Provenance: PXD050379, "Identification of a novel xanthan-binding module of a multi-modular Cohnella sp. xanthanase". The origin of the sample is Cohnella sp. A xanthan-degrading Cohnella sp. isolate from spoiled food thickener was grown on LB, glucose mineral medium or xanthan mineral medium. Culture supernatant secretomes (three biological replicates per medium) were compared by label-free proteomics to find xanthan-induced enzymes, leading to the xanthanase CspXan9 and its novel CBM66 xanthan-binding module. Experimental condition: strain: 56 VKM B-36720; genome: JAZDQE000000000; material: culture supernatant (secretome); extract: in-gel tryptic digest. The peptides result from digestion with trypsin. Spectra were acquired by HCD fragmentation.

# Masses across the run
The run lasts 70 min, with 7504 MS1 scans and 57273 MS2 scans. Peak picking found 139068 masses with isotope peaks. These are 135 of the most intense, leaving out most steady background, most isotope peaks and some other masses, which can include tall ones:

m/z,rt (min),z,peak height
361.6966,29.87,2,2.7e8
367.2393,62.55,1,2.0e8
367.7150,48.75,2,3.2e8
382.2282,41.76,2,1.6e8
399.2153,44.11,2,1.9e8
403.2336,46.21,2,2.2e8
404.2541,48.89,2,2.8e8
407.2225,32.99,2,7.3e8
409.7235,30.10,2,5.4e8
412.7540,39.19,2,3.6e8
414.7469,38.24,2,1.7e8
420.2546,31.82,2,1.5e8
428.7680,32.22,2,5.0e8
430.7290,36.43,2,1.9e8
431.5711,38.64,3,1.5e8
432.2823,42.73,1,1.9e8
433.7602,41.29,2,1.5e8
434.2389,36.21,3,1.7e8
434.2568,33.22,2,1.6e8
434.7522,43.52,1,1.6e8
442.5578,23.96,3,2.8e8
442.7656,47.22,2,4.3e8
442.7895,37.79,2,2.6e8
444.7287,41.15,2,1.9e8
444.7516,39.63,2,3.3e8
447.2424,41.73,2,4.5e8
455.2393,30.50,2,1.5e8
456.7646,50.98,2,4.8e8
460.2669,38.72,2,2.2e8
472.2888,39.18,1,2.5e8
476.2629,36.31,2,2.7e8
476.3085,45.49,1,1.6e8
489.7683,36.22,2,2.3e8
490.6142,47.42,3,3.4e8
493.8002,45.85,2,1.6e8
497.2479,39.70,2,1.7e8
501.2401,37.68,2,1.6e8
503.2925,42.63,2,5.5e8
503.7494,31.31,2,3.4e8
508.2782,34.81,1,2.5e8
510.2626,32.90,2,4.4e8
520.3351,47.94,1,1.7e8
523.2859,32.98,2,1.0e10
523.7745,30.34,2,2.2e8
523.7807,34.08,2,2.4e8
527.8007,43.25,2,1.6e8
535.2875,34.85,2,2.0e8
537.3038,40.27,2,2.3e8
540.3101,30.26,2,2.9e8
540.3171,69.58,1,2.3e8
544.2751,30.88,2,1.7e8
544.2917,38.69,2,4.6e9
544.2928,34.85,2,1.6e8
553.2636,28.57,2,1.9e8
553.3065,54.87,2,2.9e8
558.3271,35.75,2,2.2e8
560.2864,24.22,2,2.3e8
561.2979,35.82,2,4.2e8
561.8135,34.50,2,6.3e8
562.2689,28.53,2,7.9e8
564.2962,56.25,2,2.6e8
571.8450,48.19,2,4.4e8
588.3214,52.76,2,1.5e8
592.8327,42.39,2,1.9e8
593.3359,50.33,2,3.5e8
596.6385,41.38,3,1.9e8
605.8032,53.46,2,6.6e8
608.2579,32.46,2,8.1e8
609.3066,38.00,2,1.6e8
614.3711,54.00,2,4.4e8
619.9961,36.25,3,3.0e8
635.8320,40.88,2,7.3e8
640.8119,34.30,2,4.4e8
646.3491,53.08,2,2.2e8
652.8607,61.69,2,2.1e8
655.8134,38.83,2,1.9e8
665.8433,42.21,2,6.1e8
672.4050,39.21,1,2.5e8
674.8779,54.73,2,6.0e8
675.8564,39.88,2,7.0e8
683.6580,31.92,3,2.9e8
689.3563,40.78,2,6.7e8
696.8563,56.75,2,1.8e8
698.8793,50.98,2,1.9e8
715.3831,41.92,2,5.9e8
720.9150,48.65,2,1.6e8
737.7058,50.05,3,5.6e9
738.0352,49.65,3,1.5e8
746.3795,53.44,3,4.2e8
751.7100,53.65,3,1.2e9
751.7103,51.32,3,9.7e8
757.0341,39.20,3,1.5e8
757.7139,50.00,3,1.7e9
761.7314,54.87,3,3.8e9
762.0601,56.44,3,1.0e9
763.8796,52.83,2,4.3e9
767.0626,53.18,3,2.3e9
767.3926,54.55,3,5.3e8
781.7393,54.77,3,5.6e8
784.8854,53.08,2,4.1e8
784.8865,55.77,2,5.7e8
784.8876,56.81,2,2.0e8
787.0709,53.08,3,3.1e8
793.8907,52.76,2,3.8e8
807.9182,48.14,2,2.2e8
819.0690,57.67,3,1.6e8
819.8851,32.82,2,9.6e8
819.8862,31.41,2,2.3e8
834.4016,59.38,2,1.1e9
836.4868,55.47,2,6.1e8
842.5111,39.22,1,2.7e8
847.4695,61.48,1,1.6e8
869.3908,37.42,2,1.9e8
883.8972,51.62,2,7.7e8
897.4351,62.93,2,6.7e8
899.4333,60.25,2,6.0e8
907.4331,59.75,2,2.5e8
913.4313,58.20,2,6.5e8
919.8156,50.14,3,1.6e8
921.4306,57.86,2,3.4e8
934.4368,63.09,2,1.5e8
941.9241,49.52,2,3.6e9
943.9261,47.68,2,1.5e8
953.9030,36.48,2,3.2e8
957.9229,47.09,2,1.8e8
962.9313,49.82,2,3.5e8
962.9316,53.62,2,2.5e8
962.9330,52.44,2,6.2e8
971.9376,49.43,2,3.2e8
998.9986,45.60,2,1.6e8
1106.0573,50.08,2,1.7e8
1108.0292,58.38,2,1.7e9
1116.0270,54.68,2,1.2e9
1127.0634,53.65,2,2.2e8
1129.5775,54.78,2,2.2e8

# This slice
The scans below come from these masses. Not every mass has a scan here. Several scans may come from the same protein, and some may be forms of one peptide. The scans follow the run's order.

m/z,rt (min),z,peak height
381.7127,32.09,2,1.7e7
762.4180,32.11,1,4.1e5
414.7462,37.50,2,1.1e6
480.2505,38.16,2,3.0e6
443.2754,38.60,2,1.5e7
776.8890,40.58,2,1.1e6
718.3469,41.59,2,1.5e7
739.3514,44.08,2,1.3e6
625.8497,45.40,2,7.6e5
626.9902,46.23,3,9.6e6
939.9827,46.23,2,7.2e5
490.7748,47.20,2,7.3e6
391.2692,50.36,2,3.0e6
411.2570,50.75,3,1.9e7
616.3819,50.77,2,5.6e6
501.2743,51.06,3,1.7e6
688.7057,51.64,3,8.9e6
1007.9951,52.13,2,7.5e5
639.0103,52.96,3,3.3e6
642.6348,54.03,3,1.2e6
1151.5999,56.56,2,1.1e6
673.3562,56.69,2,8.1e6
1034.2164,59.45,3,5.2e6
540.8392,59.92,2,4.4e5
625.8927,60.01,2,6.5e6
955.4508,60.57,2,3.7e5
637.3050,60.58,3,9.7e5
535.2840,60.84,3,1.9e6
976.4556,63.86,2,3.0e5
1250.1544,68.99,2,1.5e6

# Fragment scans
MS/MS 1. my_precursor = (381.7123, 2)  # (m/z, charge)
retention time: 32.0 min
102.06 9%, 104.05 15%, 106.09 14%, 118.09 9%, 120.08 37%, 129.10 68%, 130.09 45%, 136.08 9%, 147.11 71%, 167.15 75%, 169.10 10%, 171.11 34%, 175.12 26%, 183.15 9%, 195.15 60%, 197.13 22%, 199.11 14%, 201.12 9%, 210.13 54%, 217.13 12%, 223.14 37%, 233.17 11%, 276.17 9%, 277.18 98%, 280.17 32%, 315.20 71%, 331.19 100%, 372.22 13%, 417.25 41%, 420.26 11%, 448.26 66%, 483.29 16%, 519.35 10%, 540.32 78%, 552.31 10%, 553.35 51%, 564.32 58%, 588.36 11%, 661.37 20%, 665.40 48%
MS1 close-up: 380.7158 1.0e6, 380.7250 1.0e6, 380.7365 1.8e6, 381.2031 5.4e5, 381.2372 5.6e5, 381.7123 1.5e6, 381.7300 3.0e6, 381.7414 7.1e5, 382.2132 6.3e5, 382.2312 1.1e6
Ions assigned: 147.11 y(1) +K, 417.25 y(5), 564.32 y(6) +F, 661.37 y(7) +P, 331.19 y(7) 2+, 199.11 b(2) +TP, 129.10 y(1)-H2O, 130.09 y(1)-NH3, 171.11 a(2), 120.08 imm(F)
Call: TPFGGGVK
How sure: probable
Protein: Alpha-ketoacid dehydrogenase subunit beta (KB449_11985, A0ABT6TFT4, Cohnella hashimotonis)

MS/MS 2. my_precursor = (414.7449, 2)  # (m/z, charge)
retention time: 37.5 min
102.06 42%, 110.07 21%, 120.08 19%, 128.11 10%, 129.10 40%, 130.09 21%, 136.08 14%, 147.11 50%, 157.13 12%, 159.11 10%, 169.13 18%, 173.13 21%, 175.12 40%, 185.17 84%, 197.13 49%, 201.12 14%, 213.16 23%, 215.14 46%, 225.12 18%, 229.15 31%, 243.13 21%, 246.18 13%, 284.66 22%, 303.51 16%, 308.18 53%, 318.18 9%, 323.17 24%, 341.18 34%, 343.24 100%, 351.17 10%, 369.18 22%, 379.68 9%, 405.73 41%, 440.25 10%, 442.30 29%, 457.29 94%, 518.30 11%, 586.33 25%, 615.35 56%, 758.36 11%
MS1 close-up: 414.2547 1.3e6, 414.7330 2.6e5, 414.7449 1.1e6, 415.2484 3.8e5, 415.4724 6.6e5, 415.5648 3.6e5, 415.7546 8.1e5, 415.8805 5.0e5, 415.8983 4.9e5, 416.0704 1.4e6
Ions assigned: 147.11 y(1) +K, 246.18 y(2) +V, 343.24 y(3) +P, 442.30 y(4) +V, 129.10 y(1)-H2O, 130.09 y(1)-NH3, 369.18 b(4)-H2O, 102.06 a(1)
Call: EGSLVPVK
How sure: confident
Protein: Nicotinamide phosphoribosyltransferase (KB449_27480, A0ABT6TPE8, Cohnella hashimotonis)

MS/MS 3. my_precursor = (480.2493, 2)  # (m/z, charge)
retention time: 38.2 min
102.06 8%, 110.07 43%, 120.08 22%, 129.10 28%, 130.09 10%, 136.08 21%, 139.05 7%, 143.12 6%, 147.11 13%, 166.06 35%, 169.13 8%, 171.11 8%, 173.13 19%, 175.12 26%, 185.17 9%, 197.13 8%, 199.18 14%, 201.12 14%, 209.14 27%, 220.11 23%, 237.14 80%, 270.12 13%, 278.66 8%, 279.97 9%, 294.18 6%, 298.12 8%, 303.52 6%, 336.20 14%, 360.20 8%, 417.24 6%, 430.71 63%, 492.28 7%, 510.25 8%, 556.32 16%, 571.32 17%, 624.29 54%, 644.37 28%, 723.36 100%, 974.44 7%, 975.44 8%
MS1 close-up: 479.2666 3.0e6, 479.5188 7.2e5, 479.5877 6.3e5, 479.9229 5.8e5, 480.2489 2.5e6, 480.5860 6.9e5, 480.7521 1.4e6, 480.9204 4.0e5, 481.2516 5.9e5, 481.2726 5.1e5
Ions assigned: 175.12 y(1) +R, 510.25 y(4) +MFG, 624.29 y(5) +N, 723.36 y(6) +V, 430.71 y(7) 2+ +H, 237.14 b(2) +VH, 336.20 b(3) +V, 209.14 a(2), 110.07 imm(H), 120.08 imm(F)
Call: VHVNMFGR
How sure: confident
Protein: Transcription termination/antitermination protein NusG (nusG, A0ABT6TBY9, Cohnella hashimotonis)

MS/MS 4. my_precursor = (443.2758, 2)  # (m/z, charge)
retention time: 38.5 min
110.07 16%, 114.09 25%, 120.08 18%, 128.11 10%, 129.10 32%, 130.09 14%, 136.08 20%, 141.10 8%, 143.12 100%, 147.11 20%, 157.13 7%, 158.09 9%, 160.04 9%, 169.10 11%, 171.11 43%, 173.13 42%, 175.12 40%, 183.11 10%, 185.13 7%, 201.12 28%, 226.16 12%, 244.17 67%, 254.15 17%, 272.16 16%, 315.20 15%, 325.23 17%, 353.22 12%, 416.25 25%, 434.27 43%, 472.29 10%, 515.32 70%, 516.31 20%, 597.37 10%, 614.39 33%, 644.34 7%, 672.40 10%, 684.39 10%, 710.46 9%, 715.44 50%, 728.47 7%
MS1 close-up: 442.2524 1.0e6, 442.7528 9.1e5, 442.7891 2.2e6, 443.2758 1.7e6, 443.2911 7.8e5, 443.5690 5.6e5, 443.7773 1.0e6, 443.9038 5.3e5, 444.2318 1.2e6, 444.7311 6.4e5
Ions assigned: 147.11 y(1) +K, 244.17 y(2) +P, 315.20 y(3) +A, 416.25 y(4) +T, 515.32 y(5) +V, 614.39 y(6) +V, 715.44 y(7) +T, 171.11 b(2) +GL, 272.16 b(3) +T, 129.10 y(1)-H2O, 130.09 y(1)-NH3, 226.16 y(2)-H2O, 254.15 b(3)-H2O, 353.22 b(4)-H2O, 143.12 a(2), 434.27 prec-H2O 2+, 141.10 int(AP-CO), 169.10 int(AP), 173.13 int(TV-CO), 183.11 int(TV-H2O), 201.12 int(TV)
Call: GLTVVTAPK
How sure: confident
Protein: Cytochrome c oxidase subunit 3 (DFP98_10458, A0A3D9KIK2, Cohnella phaseoli)

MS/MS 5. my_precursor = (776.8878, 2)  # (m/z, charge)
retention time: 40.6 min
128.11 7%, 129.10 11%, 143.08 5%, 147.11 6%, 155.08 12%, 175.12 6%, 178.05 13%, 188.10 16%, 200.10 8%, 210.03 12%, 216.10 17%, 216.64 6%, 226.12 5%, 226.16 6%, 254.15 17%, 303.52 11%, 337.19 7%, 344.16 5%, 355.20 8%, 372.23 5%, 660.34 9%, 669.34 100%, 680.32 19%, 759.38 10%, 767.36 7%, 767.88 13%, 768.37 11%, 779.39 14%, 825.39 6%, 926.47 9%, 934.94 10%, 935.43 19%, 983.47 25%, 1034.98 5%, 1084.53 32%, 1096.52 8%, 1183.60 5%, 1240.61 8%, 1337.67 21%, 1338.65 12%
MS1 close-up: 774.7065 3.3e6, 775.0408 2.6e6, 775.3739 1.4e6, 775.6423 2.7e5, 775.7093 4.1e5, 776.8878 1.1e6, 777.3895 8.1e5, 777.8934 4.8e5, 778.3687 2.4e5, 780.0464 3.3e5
Ions assigned: 147.11 y(1) +K, 680.32 y(8), 779.39 y(9) +V, 926.47 y(10) +F, 983.47 y(11) +G, 1084.53 y(12) +T, 1183.60 y(13) +V, 1240.61 y(14) +G, 1337.67 y(15) +P, 669.34 y(15) 2+, 216.10 b(2) +NT, 129.10 y(1)-H2O, 660.34 y(15)-H2O 2+, 188.10 a(2), 767.88 prec-H2O 2+, 768.37 prec-NH3 2+, 155.08 int(PG), 254.15 int(PGV), 355.20 int(TPGV)
Call: NTPGVTGFVGSTGSGSK
How sure: confident
Protein: Transcription termination/antitermination protein NusG (nusG, A0ABT6TBY9, Cohnella hashimotonis)

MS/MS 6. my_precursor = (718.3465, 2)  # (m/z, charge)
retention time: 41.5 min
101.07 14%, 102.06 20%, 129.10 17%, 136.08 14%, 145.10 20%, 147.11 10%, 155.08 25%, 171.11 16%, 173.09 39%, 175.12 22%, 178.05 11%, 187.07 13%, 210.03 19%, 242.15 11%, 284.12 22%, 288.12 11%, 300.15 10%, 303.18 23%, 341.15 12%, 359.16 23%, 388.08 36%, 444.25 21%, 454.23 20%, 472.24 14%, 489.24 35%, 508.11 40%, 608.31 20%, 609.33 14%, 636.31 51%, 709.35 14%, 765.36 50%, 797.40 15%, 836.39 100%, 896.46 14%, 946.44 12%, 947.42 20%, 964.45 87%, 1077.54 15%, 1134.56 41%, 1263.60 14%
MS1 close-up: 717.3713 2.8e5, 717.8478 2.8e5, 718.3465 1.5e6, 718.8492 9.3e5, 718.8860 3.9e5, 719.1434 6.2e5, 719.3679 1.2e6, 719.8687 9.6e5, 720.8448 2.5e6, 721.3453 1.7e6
Ions assigned: 175.12 y(1) +R, 303.18 y(2) +Q, 489.24 y(4) +GE, 636.31 y(5) +F, 765.36 y(6) +E, 836.39 y(7) +A, 964.45 y(8) +Q, 1077.54 y(9) +L, 1134.56 y(10) +G, 1263.60 y(11) +E, 173.09 b(2) +AT, 359.16 b(4) +EG, 472.24 b(5) +L, 946.44 y(8)-H2O, 947.42 y(8)-NH3, 155.08 b(2)-H2O, 284.12 b(3)-H2O, 341.15 b(4)-H2O, 454.23 b(5)-H2O, 145.10 a(2), 444.25 a(5), 171.11 int(GL), 187.07 int(EG), 242.15 int(LQ), 288.12 int(TEG), 300.15 int(EGL), 101.07 imm(Q), 102.06 imm(E)
Call: ATEGLQAEFGEQR
How sure: confident
Protein: Alpha-ketoacid dehydrogenase subunit beta (KB449_11985, A0ABT6TFT4, Cohnella hashimotonis)

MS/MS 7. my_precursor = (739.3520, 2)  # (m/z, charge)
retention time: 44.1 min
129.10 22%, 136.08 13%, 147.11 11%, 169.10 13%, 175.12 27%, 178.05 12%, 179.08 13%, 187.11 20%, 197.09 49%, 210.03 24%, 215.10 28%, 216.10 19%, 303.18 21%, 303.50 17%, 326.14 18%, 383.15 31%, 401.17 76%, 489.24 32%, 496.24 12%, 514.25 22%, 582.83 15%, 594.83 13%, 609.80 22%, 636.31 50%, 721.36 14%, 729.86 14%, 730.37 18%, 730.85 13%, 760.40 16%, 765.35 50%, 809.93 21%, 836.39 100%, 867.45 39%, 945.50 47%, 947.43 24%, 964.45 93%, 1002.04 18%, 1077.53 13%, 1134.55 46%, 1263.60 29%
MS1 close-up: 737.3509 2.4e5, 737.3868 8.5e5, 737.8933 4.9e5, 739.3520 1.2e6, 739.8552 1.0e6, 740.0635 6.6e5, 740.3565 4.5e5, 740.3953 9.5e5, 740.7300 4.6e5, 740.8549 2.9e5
Relative to scan 6, the neutral mass is about 42.01 Da heavier. Shared peaks include that scan's y(4), y(5), y(6), y(7), y(8), y(9), y(10) and y(11). Moved by the same mass: that scan's b(2) to 215.10, b(4) to 401.17, b(5) to 514.25.
Ions assigned: 175.12 y(1) +R, 303.18 y(2) +Q, 489.24 y(4) +GE, 636.31 y(5) +F, 765.35 y(6) +E, 836.39 y(7) +A, 964.45 y(8) +Q, 1077.53 y(9) +L, 1134.55 y(10) +G, 1263.60 y(11) +E, 215.10 b(2) +(+42.01)-AT, 401.17 b(4) +EG, 514.25 b(5) +L, 947.43 y(8)-NH3, 197.09 b(2)-H2O, 326.14 b(3)-H2O, 383.15 b(4)-H2O, 496.24 b(5)-H2O, 187.11 a(2)
Call: (+42.01)-ATEGLQAEFGEQR
How sure: likely
Protein: Alpha-ketoacid dehydrogenase subunit beta (KB449_11985, A0ABT6TFT4, Cohnella hashimotonis), if the peptide is right

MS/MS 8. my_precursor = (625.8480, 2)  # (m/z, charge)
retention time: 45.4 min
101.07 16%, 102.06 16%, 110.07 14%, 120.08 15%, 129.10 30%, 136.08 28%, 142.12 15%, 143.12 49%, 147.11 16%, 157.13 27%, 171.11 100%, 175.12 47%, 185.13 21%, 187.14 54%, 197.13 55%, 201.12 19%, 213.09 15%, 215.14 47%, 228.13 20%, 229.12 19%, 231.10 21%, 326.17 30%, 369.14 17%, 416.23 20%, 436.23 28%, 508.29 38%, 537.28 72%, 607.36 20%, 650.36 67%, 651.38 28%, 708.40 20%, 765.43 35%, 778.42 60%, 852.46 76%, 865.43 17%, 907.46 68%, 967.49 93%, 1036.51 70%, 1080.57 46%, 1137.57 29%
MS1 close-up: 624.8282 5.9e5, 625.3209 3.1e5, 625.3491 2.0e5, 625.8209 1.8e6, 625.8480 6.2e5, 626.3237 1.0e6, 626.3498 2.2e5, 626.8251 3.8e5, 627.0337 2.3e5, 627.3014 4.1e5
Ions assigned: 175.12 y(1) +R, 508.29 y(4) +GYI, 607.36 y(5) +V, 765.43 y(7) +GT, 852.46 y(8) +S, 967.49 y(9) +D, 1080.57 y(10) +L, 171.11 b(2) +VA, 143.12 a(2), 136.08 imm(Y)
Call: VALDSGTVGYIR
How sure: probable
Protein: SpoIID/LytB domain-containing protein (KB449_07910, A0ABT6TDH8, Cohnella hashimotonis)

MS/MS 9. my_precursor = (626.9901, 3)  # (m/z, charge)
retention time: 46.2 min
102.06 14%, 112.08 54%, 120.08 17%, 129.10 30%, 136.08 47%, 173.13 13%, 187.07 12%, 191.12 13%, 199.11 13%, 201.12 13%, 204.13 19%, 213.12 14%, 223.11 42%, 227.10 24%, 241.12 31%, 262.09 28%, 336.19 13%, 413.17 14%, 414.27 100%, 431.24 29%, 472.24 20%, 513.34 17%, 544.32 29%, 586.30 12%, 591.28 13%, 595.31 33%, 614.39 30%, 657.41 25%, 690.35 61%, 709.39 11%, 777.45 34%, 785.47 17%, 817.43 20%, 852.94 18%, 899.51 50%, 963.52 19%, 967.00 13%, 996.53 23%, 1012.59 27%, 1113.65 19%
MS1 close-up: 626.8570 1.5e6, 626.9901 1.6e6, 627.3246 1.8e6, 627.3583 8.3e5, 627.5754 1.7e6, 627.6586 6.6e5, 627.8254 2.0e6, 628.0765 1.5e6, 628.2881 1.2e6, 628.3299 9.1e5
Ions assigned: 204.13 y(2) +GK, 414.27 y(4) +PL, 513.34 y(5) +V, 614.39 y(6) +T, 777.45 y(7) +Y, 963.52 y(9) +GE, 595.31 y(11) 2+ +PE, 591.28 b(5), 690.35 b(6) +V, 129.10 y(1)-H2O, 586.30 y(11)-H2O 2+, 223.11 b(4)-NH3 2+, 191.12 a(2), 173.13 int(TV-CO), 187.07 int(EG), 199.11 int(PE-CO), 201.12 int(TV), 227.10 int(PE), 413.17 int(PEGE), 472.24 int(KDEV), 102.06 imm(E), 120.08 imm(F), 136.08 imm(Y)
Call: AFKDEVPEGEYTVPLGK
How sure: confident
Protein: Alpha-ketoacid dehydrogenase subunit beta (KB449_11985, A0ABT6TFT4, Cohnella hashimotonis)

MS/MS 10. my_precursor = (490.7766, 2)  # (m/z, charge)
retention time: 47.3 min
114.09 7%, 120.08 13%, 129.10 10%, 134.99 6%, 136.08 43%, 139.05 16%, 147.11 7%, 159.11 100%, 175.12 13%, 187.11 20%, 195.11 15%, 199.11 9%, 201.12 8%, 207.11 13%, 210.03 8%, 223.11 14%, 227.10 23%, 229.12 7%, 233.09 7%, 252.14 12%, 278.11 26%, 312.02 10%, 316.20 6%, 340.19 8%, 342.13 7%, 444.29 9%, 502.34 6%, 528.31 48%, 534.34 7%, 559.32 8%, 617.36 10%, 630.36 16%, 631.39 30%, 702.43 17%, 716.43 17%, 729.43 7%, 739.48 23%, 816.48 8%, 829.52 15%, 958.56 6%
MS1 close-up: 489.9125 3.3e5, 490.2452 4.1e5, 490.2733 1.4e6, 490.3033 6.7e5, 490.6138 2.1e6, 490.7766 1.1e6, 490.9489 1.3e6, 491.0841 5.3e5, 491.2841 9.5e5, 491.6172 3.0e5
Ions assigned: 175.12 y(1) +R, 534.34 y(4) +IVF, 631.39 y(5) +P, 316.20 y(5) 2+, 702.43 y(6) +A, 816.48 y(7) +N, 278.11 b(2) +YN, 120.08 imm(F), 136.08 imm(Y)
Call: YNAPIVFR isolated at M+1
How sure: confident
Protein: Alpha-ketoacid dehydrogenase subunit beta (KB449_11985, A0ABT6TFT4, Cohnella hashimotonis)

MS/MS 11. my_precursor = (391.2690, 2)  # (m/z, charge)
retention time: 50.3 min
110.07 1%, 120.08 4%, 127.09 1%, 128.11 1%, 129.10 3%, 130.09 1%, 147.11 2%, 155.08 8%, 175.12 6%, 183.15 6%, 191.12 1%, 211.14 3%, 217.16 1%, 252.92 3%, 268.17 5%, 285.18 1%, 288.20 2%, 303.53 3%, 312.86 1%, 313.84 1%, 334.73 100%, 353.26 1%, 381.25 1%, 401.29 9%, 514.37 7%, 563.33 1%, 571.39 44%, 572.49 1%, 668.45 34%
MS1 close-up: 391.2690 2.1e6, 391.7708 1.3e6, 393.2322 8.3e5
Ions assigned: 175.12 y(1) +R, 288.20 y(2) +L, 401.29 y(3) +L, 514.37 y(4) +I, 571.39 y(5) +G, 668.45 y(6) +P, 334.73 y(6) 2+, 211.14 b(2) +IP, 268.17 b(3) +G, 381.25 b(4) +I, 183.15 a(2), 353.26 a(4), 127.09 int(PG-CO), 155.08 int(PG)
Call: IPGILLR
How sure: confident
Protein: Methylthioribulose-1-phosphate dehydratase (mtnB, A0ABT6TG43, Cohnella hashimotonis)

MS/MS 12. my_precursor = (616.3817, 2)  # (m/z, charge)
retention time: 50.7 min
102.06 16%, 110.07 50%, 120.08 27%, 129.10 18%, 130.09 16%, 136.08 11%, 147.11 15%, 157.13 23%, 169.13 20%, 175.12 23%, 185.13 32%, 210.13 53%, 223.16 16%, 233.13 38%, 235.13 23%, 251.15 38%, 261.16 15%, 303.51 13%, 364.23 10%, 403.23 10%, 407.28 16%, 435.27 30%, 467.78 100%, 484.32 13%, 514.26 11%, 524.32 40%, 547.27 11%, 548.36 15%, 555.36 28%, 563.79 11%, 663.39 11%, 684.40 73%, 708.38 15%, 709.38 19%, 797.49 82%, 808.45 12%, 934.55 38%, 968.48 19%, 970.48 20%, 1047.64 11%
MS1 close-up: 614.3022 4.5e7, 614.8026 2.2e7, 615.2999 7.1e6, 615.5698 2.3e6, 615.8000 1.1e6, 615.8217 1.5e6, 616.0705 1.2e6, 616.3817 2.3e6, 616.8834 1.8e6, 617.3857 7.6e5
Ions assigned: 175.12 y(1) +R, 484.32 y(4) +PVL, 555.36 y(5) +A, 684.40 y(6) +E, 797.49 y(7) +L, 934.55 y(8) +H, 467.78 y(8) 2+, 1047.64 y(9) +L, 524.32 y(9) 2+, 185.13 b(2) +AI, 435.27 b(4) +LH, 548.36 b(5) +L, 157.13 a(2), 407.28 a(4), 223.16 int(LH-CO), 251.15 int(LH), 364.23 int(ILH), 102.06 imm(E), 110.07 imm(H)
Call: AILHLEAPVLR
How sure: confident
Protein: Alpha-ketoacid dehydrogenase subunit beta (KB449_11985, A0ABT6TFT4, Cohnella hashimotonis)

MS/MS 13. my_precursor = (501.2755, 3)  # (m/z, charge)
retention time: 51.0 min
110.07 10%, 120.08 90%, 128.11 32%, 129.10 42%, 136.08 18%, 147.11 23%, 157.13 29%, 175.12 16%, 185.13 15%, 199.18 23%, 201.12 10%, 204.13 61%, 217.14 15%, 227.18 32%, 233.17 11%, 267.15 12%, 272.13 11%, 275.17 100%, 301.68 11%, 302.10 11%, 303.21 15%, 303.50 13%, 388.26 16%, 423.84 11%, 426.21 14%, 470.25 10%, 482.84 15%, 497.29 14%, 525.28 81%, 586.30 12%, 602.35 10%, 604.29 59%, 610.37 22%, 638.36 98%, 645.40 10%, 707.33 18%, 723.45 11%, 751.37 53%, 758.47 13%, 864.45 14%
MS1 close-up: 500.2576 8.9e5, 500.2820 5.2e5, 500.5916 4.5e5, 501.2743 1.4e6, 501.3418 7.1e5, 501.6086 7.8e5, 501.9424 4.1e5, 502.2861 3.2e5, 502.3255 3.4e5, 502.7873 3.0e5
Ions assigned: 147.11 y(1) +K, 204.13 y(2) +G, 303.21 y(3) +V, 604.29 y(6) +GED, 751.37 y(7) +F, 864.45 y(8) +L, 272.13 b(2) +RD, 426.21 b(4) +PG, 525.28 b(5) +V, 638.36 b(6) +L, 129.10 y(1)-H2O, 497.29 a(5), 610.37 a(6), 199.18 int(LL-CO), 227.18 int(LL), 302.10 int(GED), 120.08 imm(F)
Call: RDPGVLLFGEDVGK
How sure: confident
Protein: Alpha-ketoacid dehydrogenase subunit beta (KB449_11985, A0ABT6TFT4, Cohnella hashimotonis)

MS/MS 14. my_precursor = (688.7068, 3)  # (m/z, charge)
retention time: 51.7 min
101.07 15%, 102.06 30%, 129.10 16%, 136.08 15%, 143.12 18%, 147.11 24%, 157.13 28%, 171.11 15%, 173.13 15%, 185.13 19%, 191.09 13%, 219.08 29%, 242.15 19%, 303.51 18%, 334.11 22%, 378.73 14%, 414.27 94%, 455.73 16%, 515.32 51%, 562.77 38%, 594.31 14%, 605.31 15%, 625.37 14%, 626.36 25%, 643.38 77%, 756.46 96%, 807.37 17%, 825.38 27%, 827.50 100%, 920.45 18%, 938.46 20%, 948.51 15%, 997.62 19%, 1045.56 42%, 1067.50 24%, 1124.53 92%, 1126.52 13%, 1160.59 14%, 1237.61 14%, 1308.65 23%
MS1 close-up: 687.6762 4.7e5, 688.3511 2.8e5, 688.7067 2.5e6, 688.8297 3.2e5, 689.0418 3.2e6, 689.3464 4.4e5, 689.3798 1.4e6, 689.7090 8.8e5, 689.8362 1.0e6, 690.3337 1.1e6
Ions assigned: 147.11 y(1) +K, 414.27 y(4) +PGI, 515.32 y(5) +T, 643.38 y(6) +Q, 756.46 y(7) +I, 378.73 y(7) 2+, 827.50 y(8) +A, 997.62 y(10) +GL, 825.38 b(8), 938.46 b(9) +L, 1067.50 b(10) +E, 1124.53 b(11) +G, 562.77 b(11) 2+, 1237.61 b(12) +L, 1308.65 b(13) +A, 129.10 y(1)-H2O, 625.37 y(6)-H2O, 626.36 y(6)-NH3, 605.31 b(6)-H2O, 807.37 b(8)-H2O, 920.45 b(9)-H2O, 143.12 int(GL-CO), 157.13 int(LA-CO), 171.11 int(GL), 185.13 int(LA), 242.15 int(IQ), 101.07 imm(Q), 102.06 imm(E)
Call: AAELHTDSLEGLAIQTPGIK
How sure: confident
Protein: Alpha-ketoacid dehydrogenase subunit beta (KB449_11985, A0ABT6TFT4, Cohnella hashimotonis)

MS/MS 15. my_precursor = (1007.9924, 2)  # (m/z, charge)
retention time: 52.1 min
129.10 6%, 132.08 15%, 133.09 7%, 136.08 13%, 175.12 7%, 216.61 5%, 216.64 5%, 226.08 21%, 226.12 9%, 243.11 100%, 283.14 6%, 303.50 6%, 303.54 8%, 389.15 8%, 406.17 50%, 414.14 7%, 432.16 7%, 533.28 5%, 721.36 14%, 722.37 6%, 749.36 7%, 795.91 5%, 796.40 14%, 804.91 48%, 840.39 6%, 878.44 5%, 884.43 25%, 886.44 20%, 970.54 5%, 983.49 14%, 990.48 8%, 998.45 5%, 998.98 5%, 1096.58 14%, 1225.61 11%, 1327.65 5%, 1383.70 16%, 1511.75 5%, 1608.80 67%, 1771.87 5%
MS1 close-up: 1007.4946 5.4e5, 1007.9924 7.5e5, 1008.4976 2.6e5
Ions assigned: 175.12 y(1) +R, 533.28 y(4) +WTA, 721.36 y(6) +ST, 884.43 y(7) +Y, 983.49 y(8) +V, 1096.58 y(9) +L, 1383.70 y(12) +GTE, 1511.75 y(13) +Q, 1608.80 y(14) +P, 804.91 y(14) 2+, 1771.87 y(15) +Y, 886.44 y(15) 2+, 243.11 b(2) +NQ, 406.17 b(3) +Y, 795.91 y(14)-H2O 2+, 796.40 y(14)-NH3 2+, 226.08 b(2)-NH3, 389.15 b(3)-NH3, 998.98 prec-NH3 2+, 226.12 int(PQ), 283.14 int(PQG), 136.08 imm(Y)
Call: NQYPQGTELVYSTWTAR isolated at M+1
How sure: confident
Protein: Nicotinamide phosphoribosyltransferase (KB449_27480, A0ABT6TPE8, Cohnella hashimotonis)

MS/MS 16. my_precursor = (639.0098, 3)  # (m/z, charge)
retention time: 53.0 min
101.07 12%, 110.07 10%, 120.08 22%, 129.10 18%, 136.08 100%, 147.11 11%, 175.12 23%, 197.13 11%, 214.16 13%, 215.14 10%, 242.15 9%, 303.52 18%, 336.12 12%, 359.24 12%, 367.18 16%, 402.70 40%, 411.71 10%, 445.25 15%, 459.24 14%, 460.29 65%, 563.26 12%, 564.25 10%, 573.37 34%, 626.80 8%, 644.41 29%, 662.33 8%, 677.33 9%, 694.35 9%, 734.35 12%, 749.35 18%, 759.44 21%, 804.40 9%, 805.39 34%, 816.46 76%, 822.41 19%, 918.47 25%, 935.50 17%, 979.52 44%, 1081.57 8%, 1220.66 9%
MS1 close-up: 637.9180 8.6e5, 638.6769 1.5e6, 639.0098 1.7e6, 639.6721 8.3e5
Ions assigned: 175.12 y(1) +R, 359.24 y(3) +IA, 460.29 y(4) +T, 573.37 y(5) +I, 644.41 y(6) +A, 759.44 y(7) +D, 816.46 y(8) +G, 979.52 y(9) +Y, 1220.66 y(12) +GAI, 242.15 b(2) +QL, 694.35 b(6), 822.41 b(8) +GA, 411.71 b(8) 2+, 935.50 b(9) +I, 563.26 b(5)-H2O, 677.33 b(6)-NH3, 734.35 b(7)-NH3, 367.18 b(7)-H2O 2+, 804.40 b(8)-H2O, 805.39 b(8)-NH3, 402.70 b(8)-H2O 2+, 918.47 b(9)-NH3, 459.24 b(9)-H2O 2+, 626.80 b(12)-H2O 2+, 662.33 b(13)-H2O 2+, 101.07 a(1), 214.16 a(2), 197.13 int(IT-H2O), 215.14 int(IT), 336.12 int(YGD), 110.07 imm(H), 136.08 imm(Y)
Call: QLDSHIGAIYGDAITIAR isolated at M+1
How sure: confident
Protein: Nicotinamide phosphoribosyltransferase (KB449_27480, A0ABT6TPE8, Cohnella hashimotonis)

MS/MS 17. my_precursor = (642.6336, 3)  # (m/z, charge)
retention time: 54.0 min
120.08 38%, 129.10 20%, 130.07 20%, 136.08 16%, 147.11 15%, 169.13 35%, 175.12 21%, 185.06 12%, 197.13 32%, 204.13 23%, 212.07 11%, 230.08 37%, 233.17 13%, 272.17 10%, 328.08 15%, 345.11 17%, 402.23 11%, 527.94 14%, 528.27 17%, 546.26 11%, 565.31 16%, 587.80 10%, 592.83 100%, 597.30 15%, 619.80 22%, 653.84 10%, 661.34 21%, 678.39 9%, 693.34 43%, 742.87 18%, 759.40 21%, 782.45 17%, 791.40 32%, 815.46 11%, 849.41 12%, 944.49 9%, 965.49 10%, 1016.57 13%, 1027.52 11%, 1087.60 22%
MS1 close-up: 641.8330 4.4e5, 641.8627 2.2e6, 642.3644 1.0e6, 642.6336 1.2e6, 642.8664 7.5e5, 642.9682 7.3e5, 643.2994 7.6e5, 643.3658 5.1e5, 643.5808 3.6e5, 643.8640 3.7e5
Ions assigned: 175.12 y(1) +R, 565.31 y(4) +NLY, 678.39 y(5) +L, 815.46 y(6) +H, 944.49 y(7) +E, 546.26 y(8) 2+ +M(+15.99), 619.80 y(9) 2+ +F, 693.34 y(10) 2+ +F, 742.87 y(11) 2+ +V, 791.40 y(12) 2+ +P, 527.94 y(12) 3+, 230.08 b(2) +DN, 345.11 b(3) +D, 587.80 y(9)-CH4SO 2+, 661.34 y(10)-CH4SO 2+, 759.40 y(12)-CH4SO 2+, 212.07 b(2)-H2O, 328.08 b(3)-NH3, 169.13 int(PV-CO), 197.13 int(PV), 120.08 imm(F), 136.08 imm(Y), 528.27 y(12) 3+ M+1
Call: DNDPVFFM(+15.99)EHLNLYR
How sure: confident
Protein: Alpha-ketoacid dehydrogenase subunit beta (KB449_11985, A0ABT6TFT4, Cohnella hashimotonis)

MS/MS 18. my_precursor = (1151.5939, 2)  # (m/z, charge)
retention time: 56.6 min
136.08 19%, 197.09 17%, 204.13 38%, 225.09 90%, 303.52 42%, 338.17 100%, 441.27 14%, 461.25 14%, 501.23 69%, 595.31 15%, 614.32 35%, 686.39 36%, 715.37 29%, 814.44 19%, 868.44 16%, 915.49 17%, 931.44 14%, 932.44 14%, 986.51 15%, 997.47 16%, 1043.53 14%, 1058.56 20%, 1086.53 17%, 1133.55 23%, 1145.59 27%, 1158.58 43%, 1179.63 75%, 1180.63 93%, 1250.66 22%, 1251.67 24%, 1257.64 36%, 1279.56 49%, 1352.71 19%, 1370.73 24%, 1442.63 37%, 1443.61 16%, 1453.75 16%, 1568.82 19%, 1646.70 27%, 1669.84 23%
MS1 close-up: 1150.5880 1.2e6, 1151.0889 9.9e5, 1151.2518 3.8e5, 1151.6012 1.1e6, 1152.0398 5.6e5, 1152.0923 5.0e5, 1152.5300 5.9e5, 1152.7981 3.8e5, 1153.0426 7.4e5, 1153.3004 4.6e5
Ions assigned: nothing assigned
Call: unassigned

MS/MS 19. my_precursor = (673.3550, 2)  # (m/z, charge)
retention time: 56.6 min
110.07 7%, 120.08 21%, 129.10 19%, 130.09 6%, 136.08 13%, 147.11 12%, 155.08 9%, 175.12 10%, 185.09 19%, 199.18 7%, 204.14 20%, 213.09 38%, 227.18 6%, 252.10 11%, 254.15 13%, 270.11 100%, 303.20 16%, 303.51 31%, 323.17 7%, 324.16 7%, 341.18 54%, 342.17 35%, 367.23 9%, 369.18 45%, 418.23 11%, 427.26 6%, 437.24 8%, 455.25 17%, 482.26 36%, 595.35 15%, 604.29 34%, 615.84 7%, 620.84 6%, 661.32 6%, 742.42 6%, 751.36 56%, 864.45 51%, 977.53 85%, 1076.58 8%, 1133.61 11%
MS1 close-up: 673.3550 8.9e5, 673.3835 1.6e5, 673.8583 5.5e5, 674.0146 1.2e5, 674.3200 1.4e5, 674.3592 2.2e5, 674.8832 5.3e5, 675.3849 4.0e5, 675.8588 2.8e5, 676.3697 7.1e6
Compared with scan 13, the neutral mass is about 156.11 Da lighter. Shared peaks include scan 13's y(1), y(2), y(3), y(6), y(7) and y(8). Moved by the same mass: scan 13's b(4) to 270.11 (b(3) here), b(5) to 369.18 (b(4) here), b(6) to 482.26 (b(5) here).
Ions assigned: 147.11 y(1) +K, 204.14 y(2) +G, 303.20 y(3) +V, 418.23 y(4) +D, 604.29 y(6) +GE, 751.36 y(7) +F, 864.45 y(8) +L, 977.53 y(9) +L, 1133.61 y(11) +GV, 615.84 y(12) 2+ +P, 213.09 b(2) +DP, 270.11 b(3) +G, 369.18 b(4) +V, 482.26 b(5) +L, 595.35 b(6) +L, 742.42 b(7) +F, 129.10 y(1)-H2O, 130.09 y(1)-NH3, 252.10 b(3)-H2O, 185.09 a(2), 341.18 a(4), 155.08 int(PG), 199.18 int(LL-CO), 227.18 int(LL), 254.15 int(PGV), 367.23 int(PGVL), 120.08 imm(F)
Call: DPGVLLFGEDVGK
How sure: confident
Protein: Alpha-ketoacid dehydrogenase subunit beta (KB449_11985, A0ABT6TFT4, Cohnella hashimotonis)

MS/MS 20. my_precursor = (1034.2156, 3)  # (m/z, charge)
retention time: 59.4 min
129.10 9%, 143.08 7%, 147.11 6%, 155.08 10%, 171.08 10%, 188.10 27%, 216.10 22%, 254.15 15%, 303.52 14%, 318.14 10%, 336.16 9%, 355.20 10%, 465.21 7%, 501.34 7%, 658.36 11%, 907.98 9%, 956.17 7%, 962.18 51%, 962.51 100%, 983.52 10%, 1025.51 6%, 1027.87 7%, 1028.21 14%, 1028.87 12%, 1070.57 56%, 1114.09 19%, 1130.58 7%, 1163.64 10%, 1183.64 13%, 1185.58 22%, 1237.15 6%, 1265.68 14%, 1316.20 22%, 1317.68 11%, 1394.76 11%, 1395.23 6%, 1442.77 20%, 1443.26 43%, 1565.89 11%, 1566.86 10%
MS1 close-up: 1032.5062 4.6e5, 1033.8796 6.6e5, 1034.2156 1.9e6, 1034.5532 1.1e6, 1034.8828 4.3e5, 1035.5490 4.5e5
Ions assigned: 147.11 y(1) +K, 501.34 y(4) +QIL, 1070.57 y(9), 1565.89 y(14), 1114.09 y(22) 2+, 1163.64 y(23) 2+ +V, 1265.68 y(25) 2+ +GF, 1316.20 y(26) 2+ +T, 1442.77 y(29) 2+ +PGV, 962.18 y(29) 3+, 216.10 b(2) +NT, 129.10 y(1)-H2O, 188.10 a(2), 1027.87 prec-H2O 3+, 1028.21 prec-NH3 3+, 254.15 int(PGV), 355.20 int(TPGV), 962.51 y(29) 3+ M+1, 1443.26 y(29) 2+ M+1
Call: NTPGVTGFVGSTGSGSKPTALLPEEVDQILK isolated at M+1
How sure: probable
Protein: Transcription termination/antitermination protein NusG (nusG, A0ABT6TBY9, Cohnella hashimotonis)

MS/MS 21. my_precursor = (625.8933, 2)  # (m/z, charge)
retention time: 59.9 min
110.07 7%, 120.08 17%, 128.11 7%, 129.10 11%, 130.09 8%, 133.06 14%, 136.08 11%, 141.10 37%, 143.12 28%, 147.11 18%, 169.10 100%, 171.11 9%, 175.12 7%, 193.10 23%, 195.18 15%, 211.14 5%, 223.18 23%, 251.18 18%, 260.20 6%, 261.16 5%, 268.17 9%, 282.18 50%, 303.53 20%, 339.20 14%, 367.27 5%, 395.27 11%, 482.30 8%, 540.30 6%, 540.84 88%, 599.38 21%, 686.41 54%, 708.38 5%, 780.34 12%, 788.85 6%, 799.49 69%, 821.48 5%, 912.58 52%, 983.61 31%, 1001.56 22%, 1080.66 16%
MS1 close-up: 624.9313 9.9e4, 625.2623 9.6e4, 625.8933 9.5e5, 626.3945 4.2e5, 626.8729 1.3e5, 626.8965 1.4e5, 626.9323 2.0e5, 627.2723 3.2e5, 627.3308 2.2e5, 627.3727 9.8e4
Ions assigned: 147.11 y(1) +K, 260.20 y(2) +L, 599.38 y(5) +PEL, 686.41 y(6) +S, 799.49 y(7) +L, 912.58 y(8) +I, 983.61 y(9) +A, 1080.66 y(10) +P, 540.84 y(10) 2+, 171.11 b(2) +GI, 268.17 b(3) +P, 339.20 b(4) +A, 129.10 y(1)-H2O, 130.09 y(1)-NH3, 143.12 a(2), 141.10 int(PA-CO), 169.10 int(PA), 211.14 int(IP), 282.18 int(IPA), 395.27 int(IPAI), 482.30 int(PAILS)
Call: GIPAILSPELLK
How sure: confident
Protein: RbsD/FucU domain-containing protein (KB449_25410, A0ABT6TNC4, Cohnella hashimotonis)

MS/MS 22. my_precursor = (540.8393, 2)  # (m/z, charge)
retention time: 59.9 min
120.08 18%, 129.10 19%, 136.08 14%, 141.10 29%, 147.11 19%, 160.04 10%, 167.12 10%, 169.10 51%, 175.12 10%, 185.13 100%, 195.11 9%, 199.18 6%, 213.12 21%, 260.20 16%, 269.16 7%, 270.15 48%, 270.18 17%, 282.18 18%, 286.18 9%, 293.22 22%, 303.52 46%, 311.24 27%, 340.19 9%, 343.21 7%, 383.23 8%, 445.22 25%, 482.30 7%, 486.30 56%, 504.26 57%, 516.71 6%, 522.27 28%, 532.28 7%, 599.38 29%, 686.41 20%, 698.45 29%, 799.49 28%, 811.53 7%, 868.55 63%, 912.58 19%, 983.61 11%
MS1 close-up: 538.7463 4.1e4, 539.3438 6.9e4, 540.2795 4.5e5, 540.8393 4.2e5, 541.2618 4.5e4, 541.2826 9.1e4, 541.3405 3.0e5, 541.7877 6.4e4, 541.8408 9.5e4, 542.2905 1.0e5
Relative to scan 21, this peptide measures about 170.11 Da lighter. Recurring here: that scan's y(1), y(2), y(5), y(6), y(7), y(8) and y(9). Moved by the same mass: scan 21's b(4) to 169.10 (b(2) here).
Ions assigned: 147.11 y(1) +K, 260.20 y(2) +L, 599.38 y(5) +PEL, 686.41 y(6) +S, 799.49 y(7) +L, 912.58 y(8) +I, 983.61 y(9) +A, 169.10 b(2) +PA, 282.18 b(3) +I, 482.30 b(5) +LS, 129.10 y(1)-H2O, 141.10 a(2), 340.19 int(PEL)
Call: PAILSPELLK
How sure: confident
Protein: RbsD/FucU domain-containing protein (KB449_25410, A0ABT6TNC4, Cohnella hashimotonis)

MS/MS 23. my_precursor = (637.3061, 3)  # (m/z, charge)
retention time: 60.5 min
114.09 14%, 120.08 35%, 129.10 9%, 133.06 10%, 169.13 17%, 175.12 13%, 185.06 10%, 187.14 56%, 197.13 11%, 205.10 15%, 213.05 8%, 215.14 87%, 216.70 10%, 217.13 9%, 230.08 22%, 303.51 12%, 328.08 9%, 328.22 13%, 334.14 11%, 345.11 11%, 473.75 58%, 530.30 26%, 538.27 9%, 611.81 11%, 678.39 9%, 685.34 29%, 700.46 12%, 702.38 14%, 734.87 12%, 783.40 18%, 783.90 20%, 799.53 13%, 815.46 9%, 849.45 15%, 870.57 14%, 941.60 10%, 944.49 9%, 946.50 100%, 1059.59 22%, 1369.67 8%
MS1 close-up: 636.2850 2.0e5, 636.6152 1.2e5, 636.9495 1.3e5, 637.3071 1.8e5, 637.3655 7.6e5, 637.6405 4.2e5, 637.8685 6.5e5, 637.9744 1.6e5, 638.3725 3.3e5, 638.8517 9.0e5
Relative to scan 17, the neutral mass is about 15.98 Da lighter. Recurring here: that scan's b(2), b(3), y(1), y(5), y(6) and y(7). Shifted by that mass, divided by the ion's charge: that scan's y(8) 2+ to 538.27, y(9) 2+ to 611.81, y(10) 2+ to 685.34, y(11) 2+ to 734.87, y(12) 2+ to 783.40.
Ions assigned: 175.12 y(1) +R, 678.39 y(5), 815.46 y(6) +H, 944.49 y(7) +E, 538.27 y(8) 2+ +M, 611.81 y(9) 2+ +F, 1369.67 y(10) +F, 685.34 y(10) 2+, 734.87 y(11) 2+ +V, 783.40 y(12) 2+ +P, 230.08 b(2) +DN, 345.11 b(3) +D, 213.05 b(2)-NH3, 328.08 b(3)-NH3, 120.08 imm(F), 783.90 y(12) 2+ M+1
Call: DNDPVFFMEHLNLYR
How sure: confident
Protein: Alpha-ketoacid dehydrogenase subunit beta (KB449_11985, A0ABT6TFT4, Cohnella hashimotonis)
Probably mixed in: FGEAAVLDIIVK, charge 2, m/z 637.87; its peaks: 205.10 b(2), 334.14 b(3), 700.46 y(6), 799.53 y(7), 870.57 y(8), 941.60 y(9)

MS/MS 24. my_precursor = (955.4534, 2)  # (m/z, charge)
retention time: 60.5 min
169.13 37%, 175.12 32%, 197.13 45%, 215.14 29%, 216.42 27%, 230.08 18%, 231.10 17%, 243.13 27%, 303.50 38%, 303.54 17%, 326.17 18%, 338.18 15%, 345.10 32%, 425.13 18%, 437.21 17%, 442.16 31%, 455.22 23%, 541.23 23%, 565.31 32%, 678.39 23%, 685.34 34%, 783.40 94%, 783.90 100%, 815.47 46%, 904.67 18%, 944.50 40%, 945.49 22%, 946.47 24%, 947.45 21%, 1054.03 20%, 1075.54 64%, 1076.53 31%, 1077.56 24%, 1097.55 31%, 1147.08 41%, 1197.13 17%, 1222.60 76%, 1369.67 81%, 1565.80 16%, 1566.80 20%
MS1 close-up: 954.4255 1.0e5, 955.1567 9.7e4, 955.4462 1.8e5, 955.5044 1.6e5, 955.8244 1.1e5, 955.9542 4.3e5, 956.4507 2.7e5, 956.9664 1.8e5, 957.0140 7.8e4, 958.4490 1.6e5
The same neutral mass as scan 23, at another charge and at about the same time. Shared peaks include scan 23's b(3), y(1), y(5), y(6), y(7), y(10), y(10) 2+ and y(12) 2+.
Ions assigned: 175.12 y(1) +R, 338.18 y(2) +Y, 565.31 y(4) +NL, 678.39 y(5) +L, 815.47 y(6) +H, 944.50 y(7) +E, 1075.54 y(8) +M, 1222.60 y(9) +F, 1369.67 y(10) +F, 685.34 y(10) 2+, 1565.80 y(12) +PV, 783.40 y(12) 2+, 230.08 b(2) +DN, 345.10 b(3) +D, 442.16 b(4) +P, 541.23 b(5) +V, 425.13 b(4)-NH3, 169.13 int(PV-CO), 197.13 int(PV), 783.90 y(12) 2+ M+1, 1566.80 y(12) M+1
Call: DNDPVFFMEHLNLYR
How sure: confident
Protein: Alpha-ketoacid dehydrogenase subunit beta (KB449_11985, A0ABT6TFT4, Cohnella hashimotonis)

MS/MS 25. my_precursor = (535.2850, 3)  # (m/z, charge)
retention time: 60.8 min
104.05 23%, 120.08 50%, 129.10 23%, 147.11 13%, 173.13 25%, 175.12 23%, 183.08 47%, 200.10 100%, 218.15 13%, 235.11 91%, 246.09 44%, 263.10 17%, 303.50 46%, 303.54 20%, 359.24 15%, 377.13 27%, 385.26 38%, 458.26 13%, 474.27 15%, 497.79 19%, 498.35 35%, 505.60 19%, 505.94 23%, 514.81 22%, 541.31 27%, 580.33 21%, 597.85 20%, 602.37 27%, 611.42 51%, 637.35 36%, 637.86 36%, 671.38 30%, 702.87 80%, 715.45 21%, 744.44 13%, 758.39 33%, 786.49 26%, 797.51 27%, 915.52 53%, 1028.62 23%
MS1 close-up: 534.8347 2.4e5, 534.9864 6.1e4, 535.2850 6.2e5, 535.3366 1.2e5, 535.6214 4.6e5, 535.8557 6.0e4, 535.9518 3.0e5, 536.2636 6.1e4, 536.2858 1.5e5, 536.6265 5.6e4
Ions assigned: 175.12 y(1) +R, 359.24 y(3) +AL, 474.27 y(4) +D, 602.37 y(5) +K, 715.45 y(6) +I, 786.49 y(7) +A, 915.52 y(8) +E, 458.26 y(8) 2+, 1028.62 y(9) +I, 514.81 y(9) 2+, 580.33 y(10) 2+ +M, 637.35 y(11) 2+ +N, 702.87 y(12) 2+ +M, 200.10 b(2) +AQ, 758.39 y(13)-NH3 2+, 183.08 b(2)-NH3, 246.09 int(MN), 377.13 int(MNM), 104.05 imm(M), 637.86 y(11) 2+ M+1
Call: AQMNMIEAIKDALR
How sure: confident
Protein: Alpha-ketoacid dehydrogenase subunit beta (KB449_11985, A0ABT6TFT4, Cohnella hashimotonis)

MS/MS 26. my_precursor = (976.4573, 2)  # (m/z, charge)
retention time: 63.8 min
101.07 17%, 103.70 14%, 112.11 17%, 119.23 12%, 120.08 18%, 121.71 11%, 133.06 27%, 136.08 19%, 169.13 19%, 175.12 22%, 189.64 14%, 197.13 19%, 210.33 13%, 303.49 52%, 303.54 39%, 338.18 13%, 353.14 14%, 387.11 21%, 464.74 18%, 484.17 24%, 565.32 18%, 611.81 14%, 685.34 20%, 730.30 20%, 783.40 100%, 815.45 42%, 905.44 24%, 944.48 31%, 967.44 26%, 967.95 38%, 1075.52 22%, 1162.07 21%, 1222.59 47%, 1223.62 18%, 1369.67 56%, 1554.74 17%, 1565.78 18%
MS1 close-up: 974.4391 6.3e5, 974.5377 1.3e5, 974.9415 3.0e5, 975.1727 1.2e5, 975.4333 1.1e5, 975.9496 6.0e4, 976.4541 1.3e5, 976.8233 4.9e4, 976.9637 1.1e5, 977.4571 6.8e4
Against scan 23, this peptide measures about 42.00 Da heavier. The peaks in common include that scan's y(1), y(6), y(7), y(9) 2+, y(10), y(10) 2+ and y(12) 2+. Moved by the same mass: scan 23's b(3) to 387.11.
Ions assigned: 175.12 y(1) +R, 338.18 y(2) +Y, 565.32 y(4) +NL, 815.45 y(6) +HL, 944.48 y(7) +E, 1075.52 y(8) +M, 1222.59 y(9) +F, 611.81 y(9) 2+, 1369.67 y(10) +F, 685.34 y(10) 2+, 1565.78 y(12) +PV, 783.40 y(12) 2+, 387.11 b(3) +(+42.01)-DND, 484.17 b(4) +P, 730.30 b(6) +VF, 967.44 prec-H2O 2+, 967.95 prec-NH3 2+, 169.13 int(PV-CO), 197.13 int(PV), 120.08 imm(F), 136.08 imm(Y)
Call: (+42.01)-DNDPVFFMEHLNLYR
How sure: likely
Protein: Alpha-ketoacid dehydrogenase subunit beta (KB449_11985, A0ABT6TFT4, Cohnella hashimotonis), if the peptide is right

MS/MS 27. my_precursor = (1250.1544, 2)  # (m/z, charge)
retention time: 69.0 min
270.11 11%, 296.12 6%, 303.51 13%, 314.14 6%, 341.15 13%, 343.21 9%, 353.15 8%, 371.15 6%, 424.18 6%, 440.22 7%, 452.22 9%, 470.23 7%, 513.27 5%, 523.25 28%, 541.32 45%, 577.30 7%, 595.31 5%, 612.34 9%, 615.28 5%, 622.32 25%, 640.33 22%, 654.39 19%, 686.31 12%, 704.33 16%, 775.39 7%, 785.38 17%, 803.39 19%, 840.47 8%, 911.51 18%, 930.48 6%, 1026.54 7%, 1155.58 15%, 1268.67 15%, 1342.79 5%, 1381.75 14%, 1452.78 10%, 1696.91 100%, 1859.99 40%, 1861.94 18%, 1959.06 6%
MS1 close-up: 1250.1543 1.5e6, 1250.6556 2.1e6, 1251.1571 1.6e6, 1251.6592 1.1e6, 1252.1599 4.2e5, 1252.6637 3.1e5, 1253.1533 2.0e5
Ions assigned: 343.21 y(3) +PAR, 654.39 y(6) +LPT, 840.47 y(7) +W, 911.51 y(8) +A, 1026.54 y(9) +D, 1268.67 y(11) +VE(+14.02), 1381.75 y(12) +L, 1452.78 y(13) +A, 1696.91 y(15) +PF, 1859.99 y(16) +Y, 930.48 y(16) 2+, 1959.06 y(17) +V, 440.22 b(5), 640.33 b(7) +TV, 803.39 b(8) +Y, 523.25 b(6)-H2O, 622.32 b(7)-H2O, 785.38 b(8)-H2O, 612.34 a(7), 775.39 a(8), 270.11 int(GPD), 296.12 int(PDT-H2O), 314.14 int(PDT), 341.15 int(AGPD), 371.15 int(GPDT)
Call: VAGPDTVYPFALVE(+14.02)DAWLPTPAR
How sure: unlikely
Protein: Alpha-ketoacid dehydrogenase subunit beta (KB449_11985, A0ABT6TFT4, Cohnella hashimotonis), if the peptide is right

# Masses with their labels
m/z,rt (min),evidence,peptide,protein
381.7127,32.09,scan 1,TPFGGGVK,Alpha-ketoacid dehydrogenase subunit beta (A0ABT6TFT4)
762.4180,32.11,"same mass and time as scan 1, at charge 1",TPFGGGVK,Alpha-ketoacid dehydrogenase subunit beta (A0ABT6TFT4)
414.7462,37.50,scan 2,EGSLVPVK,Nicotinamide phosphoribosyltransferase (A0ABT6TPE8)
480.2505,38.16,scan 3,VHVNMFGR,nusG
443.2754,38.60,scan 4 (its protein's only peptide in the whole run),GLTVVTAPK,Cytochrome c oxidase subunit 3 (A0A3D9KIK2) (rests on one peptide)
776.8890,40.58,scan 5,NTPGVTGFVGSTGSGSK,nusG
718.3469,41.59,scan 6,ATEGLQAEFGEQR,Alpha-ketoacid dehydrogenase subunit beta (A0ABT6TFT4)
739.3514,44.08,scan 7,(+42.01)-ATEGLQAEFGEQR (uncertain),"Alpha-ketoacid dehydrogenase subunit beta (A0ABT6TFT4), if the peptide is right"
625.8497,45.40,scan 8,VALDSGTVGYIR,SpoIID/LytB domain-containing protein (A0ABT6TDH8)
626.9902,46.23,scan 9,AFKDEVPEGEYTVPLGK,Alpha-ketoacid dehydrogenase subunit beta (A0ABT6TFT4)
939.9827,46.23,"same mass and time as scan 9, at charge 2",AFKDEVPEGEYTVPLGK,Alpha-ketoacid dehydrogenase subunit beta (A0ABT6TFT4)
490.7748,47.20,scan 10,YNAPIVFR isolated at M+1,Alpha-ketoacid dehydrogenase subunit beta (A0ABT6TFT4)
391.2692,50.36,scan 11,IPGILLR,mtnB
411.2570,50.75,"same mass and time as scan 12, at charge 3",AILHLEAPVLR,Alpha-ketoacid dehydrogenase subunit beta (A0ABT6TFT4)
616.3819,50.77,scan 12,AILHLEAPVLR,Alpha-ketoacid dehydrogenase subunit beta (A0ABT6TFT4)
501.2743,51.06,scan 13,RDPGVLLFGEDVGK,Alpha-ketoacid dehydrogenase subunit beta (A0ABT6TFT4)
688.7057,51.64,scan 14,AAELHTDSLEGLAIQTPGIK,Alpha-ketoacid dehydrogenase subunit beta (A0ABT6TFT4)
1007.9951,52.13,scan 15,NQYPQGTELVYSTWTAR isolated at M+1,Nicotinamide phosphoribosyltransferase (A0ABT6TPE8)
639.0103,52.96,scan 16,QLDSHIGAIYGDAITIAR isolated at M+1,Nicotinamide phosphoribosyltransferase (A0ABT6TPE8)
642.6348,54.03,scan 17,DNDPVFFM(+15.99)EHLNLYR,Alpha-ketoacid dehydrogenase subunit beta (A0ABT6TFT4)
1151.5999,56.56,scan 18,unknown,-
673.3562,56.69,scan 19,DPGVLLFGEDVGK,Alpha-ketoacid dehydrogenase subunit beta (A0ABT6TFT4)
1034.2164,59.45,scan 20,NTPGVTGFVGSTGSGSKPTALLPEEVDQILK isolated at M+1,nusG
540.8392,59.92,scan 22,PAILSPELLK,RbsD/FucU domain-containing protein (A0ABT6TNC4)
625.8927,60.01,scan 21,GIPAILSPELLK,RbsD/FucU domain-containing protein (A0ABT6TNC4)
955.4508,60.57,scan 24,DNDPVFFMEHLNLYR,Alpha-ketoacid dehydrogenase subunit beta (A0ABT6TFT4)
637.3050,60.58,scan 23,DNDPVFFMEHLNLYR,Alpha-ketoacid dehydrogenase subunit beta (A0ABT6TFT4)
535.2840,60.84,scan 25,AQMNMIEAIKDALR,Alpha-ketoacid dehydrogenase subunit beta (A0ABT6TFT4)
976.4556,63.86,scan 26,(+42.01)-DNDPVFFMEHLNLYR (uncertain),"Alpha-ketoacid dehydrogenase subunit beta (A0ABT6TFT4), if the peptide is right"
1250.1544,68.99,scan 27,VAGPDTVYPFALVE(+14.02)DAWLPTPAR (only a guess),"Alpha-ketoacid dehydrogenase subunit beta (A0ABT6TFT4), if the peptide is right"

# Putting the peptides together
- Scans 1, 6, 9, 10, 12, 13, 14, 17, 19, 23, 24 and 25: 10 peptides of Alpha-ketoacid dehydrogenase subunit beta (KB449_11985, A0ABT6TFT4, Cohnella hashimotonis). These scans cover residues 2-15, 20-33, 40-52, 109-144, 164-195 and 281-291 of its 325 residues. Scans 7, 26 and 27 may belong here too.
- Scans 2, 15 and 16: 3 peptides of Nicotinamide phosphoribosyltransferase (KB449_27480, A0ABT6TPE8, Cohnella hashimotonis). These scans cover residues 25-41, 120-127 and 354-371 of its 500 residues.
- Scans 3, 5 and 20: 3 peptides of Transcription termination/antitermination protein NusG (nusG, A0ABT6TBY9, Cohnella hashimotonis). These scans cover residues 81-111 and 156-163 of its 177 residues.
- Scans 21 and 22: 2 peptides of RbsD/FucU domain-containing protein (KB449_25410, A0ABT6TNC4, Cohnella hashimotonis). These scans cover residues 4-15 of its 144 residues.